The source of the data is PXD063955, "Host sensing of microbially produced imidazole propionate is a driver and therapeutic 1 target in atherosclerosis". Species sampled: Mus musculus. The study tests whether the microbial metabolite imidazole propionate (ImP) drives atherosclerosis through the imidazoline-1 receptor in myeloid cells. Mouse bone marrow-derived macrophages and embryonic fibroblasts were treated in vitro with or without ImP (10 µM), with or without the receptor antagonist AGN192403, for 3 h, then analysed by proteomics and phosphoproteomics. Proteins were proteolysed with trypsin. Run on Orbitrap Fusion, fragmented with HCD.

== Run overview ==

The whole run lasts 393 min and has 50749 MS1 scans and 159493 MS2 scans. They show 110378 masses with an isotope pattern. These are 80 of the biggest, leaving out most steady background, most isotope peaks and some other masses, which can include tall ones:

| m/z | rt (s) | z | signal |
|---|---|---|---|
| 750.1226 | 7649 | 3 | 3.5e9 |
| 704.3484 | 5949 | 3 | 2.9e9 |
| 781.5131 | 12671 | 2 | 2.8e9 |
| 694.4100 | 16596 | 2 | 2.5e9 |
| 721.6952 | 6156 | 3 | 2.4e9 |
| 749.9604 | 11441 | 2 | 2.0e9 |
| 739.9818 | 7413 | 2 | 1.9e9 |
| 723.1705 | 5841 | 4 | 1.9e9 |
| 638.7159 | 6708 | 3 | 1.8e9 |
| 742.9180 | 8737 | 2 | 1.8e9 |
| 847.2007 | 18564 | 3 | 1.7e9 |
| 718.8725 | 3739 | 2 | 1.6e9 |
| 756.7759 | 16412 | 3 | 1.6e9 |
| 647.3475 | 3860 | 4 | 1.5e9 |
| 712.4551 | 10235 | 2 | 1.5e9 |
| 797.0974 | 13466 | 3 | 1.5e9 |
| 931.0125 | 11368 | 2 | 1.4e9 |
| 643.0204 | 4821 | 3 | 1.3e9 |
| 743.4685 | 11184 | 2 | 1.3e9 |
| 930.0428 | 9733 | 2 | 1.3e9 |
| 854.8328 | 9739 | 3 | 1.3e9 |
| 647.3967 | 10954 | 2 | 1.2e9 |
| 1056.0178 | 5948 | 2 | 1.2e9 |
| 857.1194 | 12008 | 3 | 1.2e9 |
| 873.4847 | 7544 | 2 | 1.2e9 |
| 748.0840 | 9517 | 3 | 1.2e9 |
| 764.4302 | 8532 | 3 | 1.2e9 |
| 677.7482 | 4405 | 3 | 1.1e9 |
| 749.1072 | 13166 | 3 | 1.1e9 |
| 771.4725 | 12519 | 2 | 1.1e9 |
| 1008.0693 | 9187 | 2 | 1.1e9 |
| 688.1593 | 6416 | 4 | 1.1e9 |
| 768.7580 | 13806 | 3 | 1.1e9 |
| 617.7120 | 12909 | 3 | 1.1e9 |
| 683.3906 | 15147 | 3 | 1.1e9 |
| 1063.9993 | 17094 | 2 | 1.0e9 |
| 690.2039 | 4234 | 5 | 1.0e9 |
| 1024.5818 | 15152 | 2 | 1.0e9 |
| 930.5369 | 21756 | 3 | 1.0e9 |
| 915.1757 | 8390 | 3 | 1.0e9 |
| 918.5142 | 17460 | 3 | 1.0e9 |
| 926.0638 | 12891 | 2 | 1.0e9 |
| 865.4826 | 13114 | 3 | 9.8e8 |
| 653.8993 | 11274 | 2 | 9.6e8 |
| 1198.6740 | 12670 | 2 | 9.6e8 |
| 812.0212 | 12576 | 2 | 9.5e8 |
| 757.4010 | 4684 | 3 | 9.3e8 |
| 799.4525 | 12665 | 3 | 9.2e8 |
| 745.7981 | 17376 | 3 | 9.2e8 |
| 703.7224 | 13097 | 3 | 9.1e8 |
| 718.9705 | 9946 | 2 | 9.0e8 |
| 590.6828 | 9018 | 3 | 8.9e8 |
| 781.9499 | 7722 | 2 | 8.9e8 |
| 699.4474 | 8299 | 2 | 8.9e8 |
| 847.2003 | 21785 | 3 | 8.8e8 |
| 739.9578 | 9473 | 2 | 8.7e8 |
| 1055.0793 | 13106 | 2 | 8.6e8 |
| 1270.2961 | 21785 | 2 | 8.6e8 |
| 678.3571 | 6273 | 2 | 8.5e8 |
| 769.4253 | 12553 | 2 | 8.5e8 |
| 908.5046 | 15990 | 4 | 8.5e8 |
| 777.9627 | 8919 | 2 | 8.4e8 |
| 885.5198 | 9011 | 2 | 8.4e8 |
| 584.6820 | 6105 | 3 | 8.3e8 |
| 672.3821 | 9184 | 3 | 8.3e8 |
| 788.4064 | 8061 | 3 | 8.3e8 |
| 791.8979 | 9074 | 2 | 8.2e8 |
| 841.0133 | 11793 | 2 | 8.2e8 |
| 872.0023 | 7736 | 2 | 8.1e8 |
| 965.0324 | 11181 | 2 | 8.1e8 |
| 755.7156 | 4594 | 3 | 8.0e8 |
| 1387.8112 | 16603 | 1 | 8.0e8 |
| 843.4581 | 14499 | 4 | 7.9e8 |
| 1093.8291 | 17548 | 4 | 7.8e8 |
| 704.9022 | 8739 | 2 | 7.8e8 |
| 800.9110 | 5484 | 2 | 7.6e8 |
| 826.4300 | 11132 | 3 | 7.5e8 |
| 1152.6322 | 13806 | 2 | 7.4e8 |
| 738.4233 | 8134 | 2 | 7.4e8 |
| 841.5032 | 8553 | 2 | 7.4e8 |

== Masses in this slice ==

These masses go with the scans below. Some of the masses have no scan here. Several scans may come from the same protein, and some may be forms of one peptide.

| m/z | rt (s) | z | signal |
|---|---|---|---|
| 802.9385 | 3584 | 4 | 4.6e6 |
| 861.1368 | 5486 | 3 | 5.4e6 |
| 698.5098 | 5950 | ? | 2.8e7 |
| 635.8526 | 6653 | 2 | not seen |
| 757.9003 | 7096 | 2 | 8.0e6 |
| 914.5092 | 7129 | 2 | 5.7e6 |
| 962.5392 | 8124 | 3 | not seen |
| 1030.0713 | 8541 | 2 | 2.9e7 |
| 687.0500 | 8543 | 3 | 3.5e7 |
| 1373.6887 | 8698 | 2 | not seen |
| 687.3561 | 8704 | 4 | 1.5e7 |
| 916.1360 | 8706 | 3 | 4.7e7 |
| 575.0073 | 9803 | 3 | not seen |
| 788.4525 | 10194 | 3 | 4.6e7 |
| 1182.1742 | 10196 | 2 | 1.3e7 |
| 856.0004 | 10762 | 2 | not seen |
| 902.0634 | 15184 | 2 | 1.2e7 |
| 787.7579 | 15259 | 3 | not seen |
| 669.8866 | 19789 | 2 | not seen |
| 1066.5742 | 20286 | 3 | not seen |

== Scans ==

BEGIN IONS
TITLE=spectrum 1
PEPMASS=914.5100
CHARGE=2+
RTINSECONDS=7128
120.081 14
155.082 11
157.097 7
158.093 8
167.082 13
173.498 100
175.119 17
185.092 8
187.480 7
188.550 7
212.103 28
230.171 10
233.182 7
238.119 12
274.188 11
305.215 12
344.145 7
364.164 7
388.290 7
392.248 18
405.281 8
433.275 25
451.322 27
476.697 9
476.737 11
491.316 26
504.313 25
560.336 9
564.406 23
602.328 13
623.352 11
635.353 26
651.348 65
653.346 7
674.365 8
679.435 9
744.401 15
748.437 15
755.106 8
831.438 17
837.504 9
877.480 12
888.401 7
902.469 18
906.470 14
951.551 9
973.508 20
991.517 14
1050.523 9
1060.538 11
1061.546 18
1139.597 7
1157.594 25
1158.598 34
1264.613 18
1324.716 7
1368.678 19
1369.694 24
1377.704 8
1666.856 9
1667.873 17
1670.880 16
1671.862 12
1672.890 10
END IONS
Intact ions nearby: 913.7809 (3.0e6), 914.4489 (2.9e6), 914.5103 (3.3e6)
Annotation:
  305.22 cleaved tag
  405.28 a1
  433.28 b1
  451.32 y1
  504.31 b2
  564.41 y2
  635.35 b3
  679.44 y3
  748.44 b4
  837.50 y5
  877.48 b5
  951.55 y6
  973.51 b6-H2O
  991.52 b6
  1264.61 b9
  1324.72 y9
  1377.70 b10
Proposed peptide: (tmtpro)-QAMLENASDIK(tmtpro) (prob. 0.99)
From: ATP-binding cassette sub-family F member 1 (Abcf1, Q6P542)
Probably mixed in: (tmtpro)-SVC(cam)PGTSGFSSPNPSAASAAAQEVR (3+, m/z 913.78): y1 175.12, y2 274.19, b2 491.32, y5 602.33, b3 651.35, y7 744.40, y8 831.44, y9 902.47, b6 906.47, b8 1050.52, y11 1060.54, y12 1157.59

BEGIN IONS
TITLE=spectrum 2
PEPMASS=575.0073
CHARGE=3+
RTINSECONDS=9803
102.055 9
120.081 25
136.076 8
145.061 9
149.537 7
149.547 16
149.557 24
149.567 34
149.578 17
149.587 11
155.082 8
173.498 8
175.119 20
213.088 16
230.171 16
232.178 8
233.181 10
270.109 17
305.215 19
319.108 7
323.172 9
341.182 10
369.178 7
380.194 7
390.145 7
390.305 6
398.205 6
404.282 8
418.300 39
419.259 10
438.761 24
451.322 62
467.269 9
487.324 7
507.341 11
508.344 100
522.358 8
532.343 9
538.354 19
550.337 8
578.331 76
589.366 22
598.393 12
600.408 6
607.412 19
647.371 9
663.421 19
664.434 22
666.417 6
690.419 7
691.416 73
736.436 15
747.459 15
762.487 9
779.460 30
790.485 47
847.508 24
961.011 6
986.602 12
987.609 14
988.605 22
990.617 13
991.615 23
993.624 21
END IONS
Annotation:
  155.08 GP internal
  213.09 PN(deam) internal
  270.11 GPN(deam) internal
  305.22 cleaved tag
  369.18 VGPN(deam) internal
  390.31 a1
  418.30 b1
  438.76 y6²⁺
  451.32 y1
  467.27 y7²⁺
  508.34 y2
  550.34 a2
  578.33 b2
  607.41 y3
  663.42 a3
  664.43 y4
  691.42 b3
  762.49 a4
  779.46 y5
  790.49 b4
  847.51 b5
Proposed peptide: (tmtpro)-IC(cam)IVGPN(deam)GVGK(tmtpro) (prob. 0.99)
From: ATP-binding cassette sub-family F member 1 (Abcf1, Q6P542)

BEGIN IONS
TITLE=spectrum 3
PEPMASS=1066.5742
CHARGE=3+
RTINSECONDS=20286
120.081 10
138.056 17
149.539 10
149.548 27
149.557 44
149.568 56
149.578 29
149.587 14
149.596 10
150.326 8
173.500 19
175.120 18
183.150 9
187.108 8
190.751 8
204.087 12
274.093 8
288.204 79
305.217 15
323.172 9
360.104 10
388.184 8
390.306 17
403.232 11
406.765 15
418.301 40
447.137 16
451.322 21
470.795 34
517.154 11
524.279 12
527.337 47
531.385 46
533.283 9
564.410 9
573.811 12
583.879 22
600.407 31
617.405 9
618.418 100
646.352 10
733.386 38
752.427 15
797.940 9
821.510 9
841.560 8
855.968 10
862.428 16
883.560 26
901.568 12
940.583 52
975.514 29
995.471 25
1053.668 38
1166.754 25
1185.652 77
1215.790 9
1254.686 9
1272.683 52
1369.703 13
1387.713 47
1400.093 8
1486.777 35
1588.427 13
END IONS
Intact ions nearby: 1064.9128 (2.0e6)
Annotation:
  175.12 y1
  288.20 y2
  305.22 cleaved tag
  323.17 PPAG internal
  360.10 DED internal
  390.31 a1
  403.23 y3
  418.30 b1
  447.14 SDED internal
  531.39 b2
  600.41 b3-H2O
  618.42 b3
  646.35 y6
  733.39 y7
  862.43 y8
  883.56 b6
  940.58 b7
  975.51 y9
  1053.67 b8
  1166.75 b9
  1185.65 y11
  1272.68 y12
  1369.70 y13-H2O
  1387.71 y13
  1486.78 y14
Proposed peptide: (tmtpro)-ILSPPAGLLSDEDVVDSPILESTAADLR (prob. 0.99)
From: Kinesin-like protein KIF20A (Kif20a, P97329)

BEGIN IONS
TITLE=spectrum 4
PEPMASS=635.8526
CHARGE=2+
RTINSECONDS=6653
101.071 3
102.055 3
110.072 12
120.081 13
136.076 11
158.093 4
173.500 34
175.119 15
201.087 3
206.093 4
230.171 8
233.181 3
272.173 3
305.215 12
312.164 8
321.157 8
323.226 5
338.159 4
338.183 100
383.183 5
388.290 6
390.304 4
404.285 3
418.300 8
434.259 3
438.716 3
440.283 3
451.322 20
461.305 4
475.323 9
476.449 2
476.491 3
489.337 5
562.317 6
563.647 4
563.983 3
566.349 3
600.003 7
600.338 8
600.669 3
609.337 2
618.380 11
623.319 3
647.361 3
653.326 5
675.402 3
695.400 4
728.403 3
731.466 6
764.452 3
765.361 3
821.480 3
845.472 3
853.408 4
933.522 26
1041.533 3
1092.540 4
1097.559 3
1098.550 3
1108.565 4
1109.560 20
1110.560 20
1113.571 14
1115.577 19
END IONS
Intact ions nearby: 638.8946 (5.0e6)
Annotation:
  102.06 imm(E)
  136.08 imm(Y)
  158.09 y1-NH3
  175.12 y1
  305.22 cleaved tag
  321.16 y2-NH3
  338.18 y2
  390.30 a1
  418.30 b1
  489.34 b2
  618.38 b3
  653.33 y5
  731.47 b4
  853.41 y7
  933.52 b6
Proposed peptide: (tmtpro)-LAELSDYR (prob. 0.80); something else (prob. 0.20)
From: RNA-binding protein 14 (Rbm14, Q8C2Q3), if the peptide is right

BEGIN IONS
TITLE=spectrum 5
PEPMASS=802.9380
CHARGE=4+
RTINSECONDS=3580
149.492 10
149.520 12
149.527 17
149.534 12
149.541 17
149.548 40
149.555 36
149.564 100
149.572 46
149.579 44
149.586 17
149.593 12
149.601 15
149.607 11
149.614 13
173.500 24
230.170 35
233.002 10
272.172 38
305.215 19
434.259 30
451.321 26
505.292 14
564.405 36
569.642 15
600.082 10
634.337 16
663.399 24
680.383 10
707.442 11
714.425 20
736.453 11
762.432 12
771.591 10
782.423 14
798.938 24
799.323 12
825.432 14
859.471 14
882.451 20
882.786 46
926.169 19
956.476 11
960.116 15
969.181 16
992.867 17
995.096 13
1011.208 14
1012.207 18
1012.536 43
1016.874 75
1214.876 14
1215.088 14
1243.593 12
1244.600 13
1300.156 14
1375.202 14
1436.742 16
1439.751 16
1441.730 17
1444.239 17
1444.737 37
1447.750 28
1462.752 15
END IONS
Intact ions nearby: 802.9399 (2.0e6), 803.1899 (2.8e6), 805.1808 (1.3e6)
Annotation:
  305.22 cleaved tag
  434.26 b1
  451.32 y1
  505.29 b2
  564.41 y2
  634.34 b3
  663.40 y9³⁺
  736.45 y4
  882.45 b16³⁺
  882.79 b16³⁺ isotope
  956.48 b12²⁺
Proposed peptide: (tmtpro)-EAEQGSGEEK(tmtpro)EEK(tmtpro)EGDLK(tmtpro) (prob. 0.90)
From: ATP-binding cassette sub-family F member 1 (Abcf1, Q6P542)

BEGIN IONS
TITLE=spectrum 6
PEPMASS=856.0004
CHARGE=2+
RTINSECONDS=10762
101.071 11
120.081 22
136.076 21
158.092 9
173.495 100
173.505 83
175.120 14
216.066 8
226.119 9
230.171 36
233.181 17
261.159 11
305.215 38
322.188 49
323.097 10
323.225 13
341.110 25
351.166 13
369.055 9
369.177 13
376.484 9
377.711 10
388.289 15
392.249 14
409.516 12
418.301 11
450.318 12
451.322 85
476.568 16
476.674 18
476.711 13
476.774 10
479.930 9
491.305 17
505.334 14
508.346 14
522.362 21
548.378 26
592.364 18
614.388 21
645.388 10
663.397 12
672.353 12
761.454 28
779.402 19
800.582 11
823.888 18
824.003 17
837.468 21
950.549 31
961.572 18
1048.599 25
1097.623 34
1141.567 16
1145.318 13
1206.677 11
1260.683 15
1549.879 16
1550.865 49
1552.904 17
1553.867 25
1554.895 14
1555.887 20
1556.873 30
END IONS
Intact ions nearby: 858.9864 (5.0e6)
Annotation:
  120.08 imm(F)
  136.08 imm(Y)
  305.22 cleaved tag
  392.25 b1
  451.32 y1
  505.33 b2
  592.36 b3
  614.39 y2
  645.39 b4-H2O
  663.40 b4
  761.45 y3
  837.47 b6
  950.55 b7
  961.57 y5
  1048.60 y6
  1097.62 b8
  1206.68 y8
  1260.68 b9
Proposed peptide: (tmtpro)-SLSASSLFYK(tmtpro) (prob. 0.99)
From: Mannosyl-oligosaccharide glucosidase (Mogs, Q80UM7)

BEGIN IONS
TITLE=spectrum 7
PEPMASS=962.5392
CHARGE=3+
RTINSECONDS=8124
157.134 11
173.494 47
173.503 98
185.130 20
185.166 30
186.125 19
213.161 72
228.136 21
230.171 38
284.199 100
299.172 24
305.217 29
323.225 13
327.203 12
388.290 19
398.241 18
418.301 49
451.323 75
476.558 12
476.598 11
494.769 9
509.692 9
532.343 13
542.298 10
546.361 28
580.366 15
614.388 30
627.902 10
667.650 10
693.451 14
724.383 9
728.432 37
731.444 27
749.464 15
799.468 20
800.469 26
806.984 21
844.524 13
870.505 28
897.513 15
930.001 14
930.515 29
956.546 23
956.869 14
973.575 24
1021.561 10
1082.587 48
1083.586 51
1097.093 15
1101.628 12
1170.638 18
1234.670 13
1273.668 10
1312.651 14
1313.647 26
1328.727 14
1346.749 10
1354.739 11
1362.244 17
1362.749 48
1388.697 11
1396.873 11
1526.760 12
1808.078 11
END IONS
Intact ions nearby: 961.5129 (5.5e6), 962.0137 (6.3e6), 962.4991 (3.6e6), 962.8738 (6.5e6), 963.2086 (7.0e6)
Annotation:
  299.17 GQL internal
  305.22 cleaved tag
  418.30 b1
  451.32 y1
  546.36 b2
  580.37 y2
  627.90 y5²⁺
  693.45 y3
  731.44 b4
  749.46 y8²⁺
  806.98 y9²⁺
  844.52 b5
  956.55 precursor-H2O³⁺
  956.87 precursor-NH3³⁺
  973.58 b6
  1021.56 y13²⁺
  1097.09 b15²⁺
  1101.63 b7
  1170.64 y16²⁺
  1234.67 y17²⁺
  1273.67 b9
  1388.70 b10
  1396.87 y7
Proposed peptide: (tmtpro)-LQGQLEQGDDTAAEK(tmtpro)LEK(tmtpro) (prob. 0.99)
From: ATP-binding cassette sub-family F member 1 (Abcf1, Q6P542)

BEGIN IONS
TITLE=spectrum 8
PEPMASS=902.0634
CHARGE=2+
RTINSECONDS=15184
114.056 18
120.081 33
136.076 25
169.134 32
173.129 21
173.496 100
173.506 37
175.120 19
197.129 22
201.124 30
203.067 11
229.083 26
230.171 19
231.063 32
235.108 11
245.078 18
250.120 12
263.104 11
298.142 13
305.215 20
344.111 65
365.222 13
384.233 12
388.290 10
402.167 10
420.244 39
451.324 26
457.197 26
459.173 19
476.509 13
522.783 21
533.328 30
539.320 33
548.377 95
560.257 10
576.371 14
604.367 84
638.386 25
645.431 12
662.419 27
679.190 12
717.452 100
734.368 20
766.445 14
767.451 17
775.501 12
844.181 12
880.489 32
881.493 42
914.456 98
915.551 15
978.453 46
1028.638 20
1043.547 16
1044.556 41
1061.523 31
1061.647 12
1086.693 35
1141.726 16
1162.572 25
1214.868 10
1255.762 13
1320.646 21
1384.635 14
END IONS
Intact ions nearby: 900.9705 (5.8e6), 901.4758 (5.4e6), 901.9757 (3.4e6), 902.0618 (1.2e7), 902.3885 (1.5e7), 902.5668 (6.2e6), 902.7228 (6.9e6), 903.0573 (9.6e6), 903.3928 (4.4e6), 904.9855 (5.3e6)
Annotation:
  305.22 cleaved tag
  420.24 b1
  451.32 y1
  533.33 b2
  539.32 PTLLN internal
  548.38 y2
  576.37 a3
  604.37 b3
  662.42 y3
  717.45 b4
  775.50 y4
  915.55 b6
  1028.64 b7
  1086.69 y7
  1141.73 b8
  1255.76 b9
Proposed peptide: (tmtpro)-DLALPTLLNPK(tmtpro) (prob. 0.99)
From: Mannosyl-oligosaccharide glucosidase (Mogs, Q80UM7)

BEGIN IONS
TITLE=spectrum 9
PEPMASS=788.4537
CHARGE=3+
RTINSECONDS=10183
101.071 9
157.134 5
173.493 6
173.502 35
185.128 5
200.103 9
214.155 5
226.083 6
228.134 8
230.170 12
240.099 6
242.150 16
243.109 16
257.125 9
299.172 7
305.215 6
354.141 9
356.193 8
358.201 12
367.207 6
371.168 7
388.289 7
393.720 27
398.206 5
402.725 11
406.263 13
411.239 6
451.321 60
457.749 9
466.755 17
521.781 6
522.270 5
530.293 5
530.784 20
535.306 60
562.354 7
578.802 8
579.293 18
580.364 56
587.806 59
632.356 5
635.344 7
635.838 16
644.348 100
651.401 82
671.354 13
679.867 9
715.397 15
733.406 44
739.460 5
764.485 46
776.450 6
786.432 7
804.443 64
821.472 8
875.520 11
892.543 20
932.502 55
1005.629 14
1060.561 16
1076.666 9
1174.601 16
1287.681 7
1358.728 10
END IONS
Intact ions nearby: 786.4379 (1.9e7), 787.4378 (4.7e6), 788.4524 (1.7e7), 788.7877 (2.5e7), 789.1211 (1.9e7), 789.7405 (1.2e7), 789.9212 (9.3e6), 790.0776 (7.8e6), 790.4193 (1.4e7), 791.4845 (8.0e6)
Annotation:
  101.07 imm(Q)
  157.13 LA-CO internal
  185.13 LA internal
  200.10 AQ internal
  214.16 LQ-CO internal
  228.13 NL internal
  242.15 LQ internal
  243.11 QN internal
  257.13 QQ internal
  299.17 NLA internal
  305.22 cleaved tag
  356.19 QNL internal
  371.17 QQN internal
  398.21 PTAQ internal
  406.26 b1
  451.32 y1
  535.31 b2
  562.35 y2-H2O
  580.36 y2
  632.36 b3
  651.40 y3
  715.40 b4-H2O
  733.41 b4
  764.49 y4
  776.45 a5
  786.43 b5-H2O
  804.44 b5
  875.52 y5-NH3
  892.54 y5
  932.50 b6
  1005.63 y6
  1060.56 b7
  1076.67 y7
  1174.60 b8
  1287.68 b9
  1358.73 b10
Proposed peptide: (tmtpro)-TEPTAQQNLALQLAEK(tmtpro) (prob. 0.99)
From: Eukaryotic translation initiation factor 3 subunit C (Eif3c, Q8R1B4)

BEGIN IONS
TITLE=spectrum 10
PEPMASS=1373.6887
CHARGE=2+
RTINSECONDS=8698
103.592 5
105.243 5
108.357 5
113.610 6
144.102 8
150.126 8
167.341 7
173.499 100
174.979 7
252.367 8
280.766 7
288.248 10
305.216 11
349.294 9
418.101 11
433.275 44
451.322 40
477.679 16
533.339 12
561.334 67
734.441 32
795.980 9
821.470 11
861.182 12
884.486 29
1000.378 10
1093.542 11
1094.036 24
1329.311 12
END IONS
Annotation:
  305.22 cleaved tag
  433.28 b1
  451.32 y1
  533.34 a2
  561.33 b2
  734.44 y4
  821.47 y5
  884.49 b5
  1093.54 y18²⁺
  1094.04 y18²⁺ isotope
Proposed peptide: (tmtpro)-QQPPEPEWIGDGEGTSPADK(tmtpro) (prob. 0.90)
From: ATP-binding cassette sub-family F member 1 (Abcf1, Q6P542)

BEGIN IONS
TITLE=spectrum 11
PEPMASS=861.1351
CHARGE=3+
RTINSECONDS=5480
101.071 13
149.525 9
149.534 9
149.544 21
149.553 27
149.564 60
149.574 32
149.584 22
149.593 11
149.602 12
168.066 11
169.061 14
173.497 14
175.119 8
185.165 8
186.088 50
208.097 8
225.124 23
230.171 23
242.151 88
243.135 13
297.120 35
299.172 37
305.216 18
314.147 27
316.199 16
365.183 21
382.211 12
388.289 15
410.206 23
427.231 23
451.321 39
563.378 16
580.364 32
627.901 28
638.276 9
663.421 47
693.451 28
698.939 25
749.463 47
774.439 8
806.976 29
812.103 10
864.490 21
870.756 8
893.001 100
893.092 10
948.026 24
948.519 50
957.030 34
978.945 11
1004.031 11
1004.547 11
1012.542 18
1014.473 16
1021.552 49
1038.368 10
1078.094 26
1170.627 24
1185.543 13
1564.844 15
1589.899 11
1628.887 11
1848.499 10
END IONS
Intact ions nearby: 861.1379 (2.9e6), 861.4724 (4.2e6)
Against scan 7, this peptide measures about 304.21 Da lighter. Recurring here: that scan's y1, y2, y3, y5²⁺, y8²⁺, y9²⁺, y13²⁺ and y16²⁺. Shifted by that mass: that scan's b2 to 242.15, b4 to 427.23.
Annotation:
  101.07 imm(Q)
  186.09 QG internal
  225.12 b2-NH3
  242.15 b2
  243.14 LE internal
  299.17 b3
  305.22 cleaved tag
  314.15 QGQ internal
  410.21 b4-NH3
  427.23 b4
  451.32 y1
  563.38 y4²⁺
  580.36 y2
  627.90 y5²⁺
  663.42 y6²⁺
  693.45 y3
  698.94 y7²⁺
  749.46 y8²⁺
  806.98 y9²⁺
  864.49 y10²⁺
  893.00 y11²⁺
  948.03 y12-H2O²⁺
  948.52 y12-NH3²⁺
  957.03 y12²⁺
  1012.54 y13-H2O²⁺
  1021.55 y13²⁺
  1078.09 y14²⁺
  1170.63 y16²⁺
  1185.54 b11
Proposed peptide: LQGQLEQGDDTAAEK(tmtpro)LEK(tmtpro) (prob. 0.99)
From: ATP-binding cassette sub-family F member 1 (Abcf1, Q6P542)

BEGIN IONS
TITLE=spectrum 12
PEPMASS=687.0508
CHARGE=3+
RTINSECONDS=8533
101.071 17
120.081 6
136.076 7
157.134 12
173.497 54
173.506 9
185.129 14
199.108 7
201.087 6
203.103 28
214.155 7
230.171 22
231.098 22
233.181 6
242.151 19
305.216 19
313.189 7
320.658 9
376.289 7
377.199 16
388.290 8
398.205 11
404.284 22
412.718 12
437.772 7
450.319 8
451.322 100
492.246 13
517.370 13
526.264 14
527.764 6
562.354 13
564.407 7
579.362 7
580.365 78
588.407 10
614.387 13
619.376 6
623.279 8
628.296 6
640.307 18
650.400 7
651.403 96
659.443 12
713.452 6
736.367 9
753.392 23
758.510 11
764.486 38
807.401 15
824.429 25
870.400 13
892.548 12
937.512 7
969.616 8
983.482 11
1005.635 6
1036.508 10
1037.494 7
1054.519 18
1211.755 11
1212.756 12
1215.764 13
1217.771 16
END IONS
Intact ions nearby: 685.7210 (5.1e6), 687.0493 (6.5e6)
Against scan 9, the neutral mass is about 304.21 Da lighter. Shared peaks include scan 9's y1, y2, y3, y4, y5 and y6. Shifted by that mass: scan 9's b2 to 231.10, b6 to 628.30, b8 to 870.40, b9 to 983.48, b10 to 1054.52.
Annotation:
  101.07 imm(Q)
  157.13 LA-CO internal
  185.13 LA internal
  199.11 PT internal
  201.09 AE internal
  203.10 a2
  214.16 LQ-CO internal
  231.10 b2
  242.15 LQ internal
  305.22 cleaved tag
  313.19 ALQ internal
  398.21 PTAQ internal
  437.77 y5-H2O²⁺
  451.32 y1
  526.26 PTAQQ internal
  562.35 y2-H2O
  580.37 y2
  628.30 b6
  640.31 PTAQQN internal
  651.40 y3
  764.49 y4
  870.40 b8
  892.55 y5
  983.48 b9
  1005.64 y6
  1036.51 b10-H2O
  1037.49 b10-NH3
  1054.52 b10
Proposed peptide: TEPTAQQNLALQLAEK(tmtpro) (prob. 0.99)
From: Eukaryotic translation initiation factor 3 subunit C (Eif3c, Q8R1B4)

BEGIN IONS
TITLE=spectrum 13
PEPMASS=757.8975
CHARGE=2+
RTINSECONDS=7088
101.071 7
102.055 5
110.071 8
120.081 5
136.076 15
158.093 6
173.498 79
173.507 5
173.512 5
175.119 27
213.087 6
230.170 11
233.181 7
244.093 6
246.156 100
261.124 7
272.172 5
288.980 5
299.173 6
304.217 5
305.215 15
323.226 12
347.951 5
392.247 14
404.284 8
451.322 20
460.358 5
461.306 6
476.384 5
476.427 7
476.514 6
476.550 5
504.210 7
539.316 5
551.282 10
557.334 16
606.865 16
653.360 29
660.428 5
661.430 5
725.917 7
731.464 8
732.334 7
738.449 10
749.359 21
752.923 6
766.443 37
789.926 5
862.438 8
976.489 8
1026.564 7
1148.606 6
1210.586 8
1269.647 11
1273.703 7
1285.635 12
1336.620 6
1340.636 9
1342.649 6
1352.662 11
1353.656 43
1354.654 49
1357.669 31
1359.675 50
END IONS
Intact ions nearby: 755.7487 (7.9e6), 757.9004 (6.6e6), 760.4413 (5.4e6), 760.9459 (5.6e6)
Annotation:
  101.07 imm(Q)
  120.08 imm(F)
  136.08 imm(Y)
  158.09 y1-NH3
  175.12 y1
  246.16 y2
  305.22 cleaved tag
  392.25 b1
  504.21 PYQD internal
  539.32 b2
  653.36 b3
  732.33 y6-NH3
  738.45 a4
  749.36 y6
  766.44 b4
  862.44 y7
  976.49 y8
  1026.56 b6
  1269.65 b8
Proposed peptide: (tmtpro)-SFNLPYQDAR (prob. 0.99)
From: ATP-binding cassette sub-family F member 1 (Abcf1, Q6P542)

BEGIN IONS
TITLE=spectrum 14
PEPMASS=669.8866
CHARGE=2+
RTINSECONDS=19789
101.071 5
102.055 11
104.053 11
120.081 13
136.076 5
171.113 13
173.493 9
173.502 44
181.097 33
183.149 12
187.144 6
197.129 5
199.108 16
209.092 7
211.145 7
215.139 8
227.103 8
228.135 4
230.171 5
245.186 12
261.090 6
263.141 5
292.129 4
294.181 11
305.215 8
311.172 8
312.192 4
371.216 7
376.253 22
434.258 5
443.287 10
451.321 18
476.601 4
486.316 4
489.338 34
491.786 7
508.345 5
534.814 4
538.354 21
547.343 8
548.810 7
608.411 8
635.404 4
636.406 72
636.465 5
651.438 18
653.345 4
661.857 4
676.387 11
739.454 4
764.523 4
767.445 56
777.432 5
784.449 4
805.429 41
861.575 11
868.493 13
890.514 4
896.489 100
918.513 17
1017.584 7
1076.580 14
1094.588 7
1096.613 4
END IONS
Annotation:
  102.06 imm(E)
  104.05 imm(M)
  120.08 imm(F)
  171.11 PT-CO internal
  181.10 PT-H2O internal
  187.14 TL-CO internal
  197.13 TL-H2O internal
  199.11 PT internal
  209.09 EP-H2O internal
  215.14 TL internal
  227.10 EP internal
  245.19 y2
  261.09 ME internal
  294.18 PTL-H2O internal
  305.22 cleaved tag
  312.19 PTL internal
  376.25 b1
  443.29 y4
  489.34 b2
  608.41 a3
  636.41 b3
  739.45 a4
  767.45 b4
  868.49 a5
  896.49 b5
  1076.58 b7-H2O
  1094.59 b7
Proposed peptide: (tmtpro)-ALFMEPTLL (prob. 0.98)
From: ATP-binding cassette sub-family F member 1 (Abcf1, Q6P542)

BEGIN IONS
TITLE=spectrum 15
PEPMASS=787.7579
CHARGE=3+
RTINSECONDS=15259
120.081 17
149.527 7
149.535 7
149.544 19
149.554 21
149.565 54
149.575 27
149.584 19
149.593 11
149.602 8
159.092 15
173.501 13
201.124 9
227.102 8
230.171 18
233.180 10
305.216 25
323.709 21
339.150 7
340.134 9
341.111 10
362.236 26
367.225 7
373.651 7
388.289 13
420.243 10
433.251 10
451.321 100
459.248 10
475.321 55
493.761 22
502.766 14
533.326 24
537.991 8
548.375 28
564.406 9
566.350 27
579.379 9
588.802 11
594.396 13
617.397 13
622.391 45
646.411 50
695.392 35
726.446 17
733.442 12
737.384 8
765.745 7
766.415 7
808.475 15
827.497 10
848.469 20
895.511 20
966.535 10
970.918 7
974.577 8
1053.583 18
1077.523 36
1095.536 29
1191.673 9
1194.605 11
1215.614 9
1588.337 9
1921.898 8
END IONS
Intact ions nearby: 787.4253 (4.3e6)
Annotation:
  305.22 cleaved tag
  420.24 b1
  451.32 y1
  533.33 b2
  566.35 y2
  646.41 b3
  695.39 y3
  733.44 b4
  808.48 y4
  848.47 b5
  895.51 y5
  966.54 y6
  1053.58 y7
  1077.52 b7-H2O
  1095.54 b7
  1194.61 b8
Proposed peptide: (tmtpro)-DLLSDC(cam)SVISASLEDK(tmtpro) picked at isotope +1 (prob. 0.99)
From: Kinesin-like protein KIF20A (Kif20a, P97329)

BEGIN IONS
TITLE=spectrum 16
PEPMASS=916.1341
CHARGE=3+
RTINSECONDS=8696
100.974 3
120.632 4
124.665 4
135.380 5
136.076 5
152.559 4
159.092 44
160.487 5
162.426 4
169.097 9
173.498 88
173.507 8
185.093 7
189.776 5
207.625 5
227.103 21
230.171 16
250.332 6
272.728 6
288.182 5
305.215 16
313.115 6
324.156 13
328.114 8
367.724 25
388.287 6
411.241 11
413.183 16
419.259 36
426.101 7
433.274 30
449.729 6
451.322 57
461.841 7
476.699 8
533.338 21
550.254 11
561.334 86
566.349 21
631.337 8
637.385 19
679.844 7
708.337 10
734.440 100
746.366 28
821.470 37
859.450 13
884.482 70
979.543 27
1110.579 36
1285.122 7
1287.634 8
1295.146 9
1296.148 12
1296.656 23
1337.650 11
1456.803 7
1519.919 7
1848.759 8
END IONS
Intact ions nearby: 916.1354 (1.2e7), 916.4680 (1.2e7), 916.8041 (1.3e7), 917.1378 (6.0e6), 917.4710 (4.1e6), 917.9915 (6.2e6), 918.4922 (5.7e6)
Same neutral mass as scan 10, at another charge and at about the same time. Recurring here: scan 10's b1, b2, b5, y1, y4 and y5.
Annotation:
  159.09 imm(W)
  169.10 PA internal
  185.09 SP internal
  227.10 PE internal
  305.22 cleaved tag
  324.16 PPE internal
  367.72 y4²⁺
  411.24 y5²⁺
  413.18 PEW internal
  433.27 b1
  451.32 y1
  533.34 a2
  550.25 PPEPE internal
  561.33 b2
  566.35 y2
  637.39 y3
  734.44 y4
  821.47 y5
  884.48 b5
  979.54 y7
  1110.58 b7
  1296.66 b8
  1337.65 y11
Proposed peptide: (tmtpro)-QQPPEPEWIGDGEGTSPADK(tmtpro) (prob. 0.99)
From: ATP-binding cassette sub-family F member 1 (Abcf1, Q6P542)

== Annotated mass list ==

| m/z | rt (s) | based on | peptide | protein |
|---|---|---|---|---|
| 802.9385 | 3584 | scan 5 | (tmtpro)-EAEQGSGEEK(tmtpro)EEK(tmtpro)EGDLK(tmtpro) | Abcf1 |
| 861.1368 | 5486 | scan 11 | LQGQLEQGDDTAAEK(tmtpro)LEK(tmtpro) | Abcf1 |
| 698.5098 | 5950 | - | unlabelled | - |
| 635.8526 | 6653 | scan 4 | (tmtpro)-LAELSDYR (uncertain) | Rbm14, if the peptide is right |
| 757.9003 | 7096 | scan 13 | (tmtpro)-SFNLPYQDAR | Abcf1 |
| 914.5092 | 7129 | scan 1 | (tmtpro)-QAMLENASDIK(tmtpro) | Abcf1 |
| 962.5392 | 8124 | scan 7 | (tmtpro)-LQGQLEQGDDTAAEK(tmtpro)LEK(tmtpro) | Abcf1 |
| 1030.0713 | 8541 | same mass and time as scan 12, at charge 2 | TEPTAQQNLALQLAEK(tmtpro) | Eif3c |
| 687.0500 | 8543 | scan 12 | TEPTAQQNLALQLAEK(tmtpro) | Eif3c |
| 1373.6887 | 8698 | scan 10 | (tmtpro)-QQPPEPEWIGDGEGTSPADK(tmtpro) | Abcf1 |
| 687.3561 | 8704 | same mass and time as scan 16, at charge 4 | (tmtpro)-QQPPEPEWIGDGEGTSPADK(tmtpro) | Abcf1 |
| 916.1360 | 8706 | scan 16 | (tmtpro)-QQPPEPEWIGDGEGTSPADK(tmtpro) | Abcf1 |
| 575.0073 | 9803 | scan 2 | (tmtpro)-IC(cam)IVGPN(deam)GVGK(tmtpro) | Abcf1 |
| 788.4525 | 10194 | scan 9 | (tmtpro)-TEPTAQQNLALQLAEK(tmtpro) | Eif3c |
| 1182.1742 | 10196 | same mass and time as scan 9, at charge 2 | (tmtpro)-TEPTAQQNLALQLAEK(tmtpro) | Eif3c |
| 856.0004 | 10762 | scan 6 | (tmtpro)-SLSASSLFYK(tmtpro) | Mogs |
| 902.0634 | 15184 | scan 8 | (tmtpro)-DLALPTLLNPK(tmtpro) | Mogs |
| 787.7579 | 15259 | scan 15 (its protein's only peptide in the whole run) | (tmtpro)-DLLSDC(cam)SVISASLEDK(tmtpro) picked at isotope +1 | Kif20a (rests on one peptide) |
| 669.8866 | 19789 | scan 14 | (tmtpro)-ALFMEPTLL | Abcf1 |
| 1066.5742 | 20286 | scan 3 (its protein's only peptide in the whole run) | (tmtpro)-ILSPPAGLLSDEDVVDSPILESTAADLR | Kif20a (rests on one peptide) |

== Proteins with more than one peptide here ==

- Scans 1, 2, 5, 7, 10, 11, 13, 14 and 16: 7 peptides of ATP-binding cassette sub-family F member 1 (Abcf1, Q6P542). These scans cover residues 7-26, 220-237, 287-297, 389-406, 457-465, 646-656 and 706-715 of its 837 residues.
- Scans 3 and 15: 2 peptides of Kinesin-like protein KIF20A (Kif20a, P97329). These scans cover residues 5-32 and 38-53 of its 887 residues.
- Scans 6 and 8: 2 peptides of Mannosyl-oligosaccharide glucosidase (Mogs, Q80UM7). These scans cover residues 563-573 and 727-736 of its 834 residues.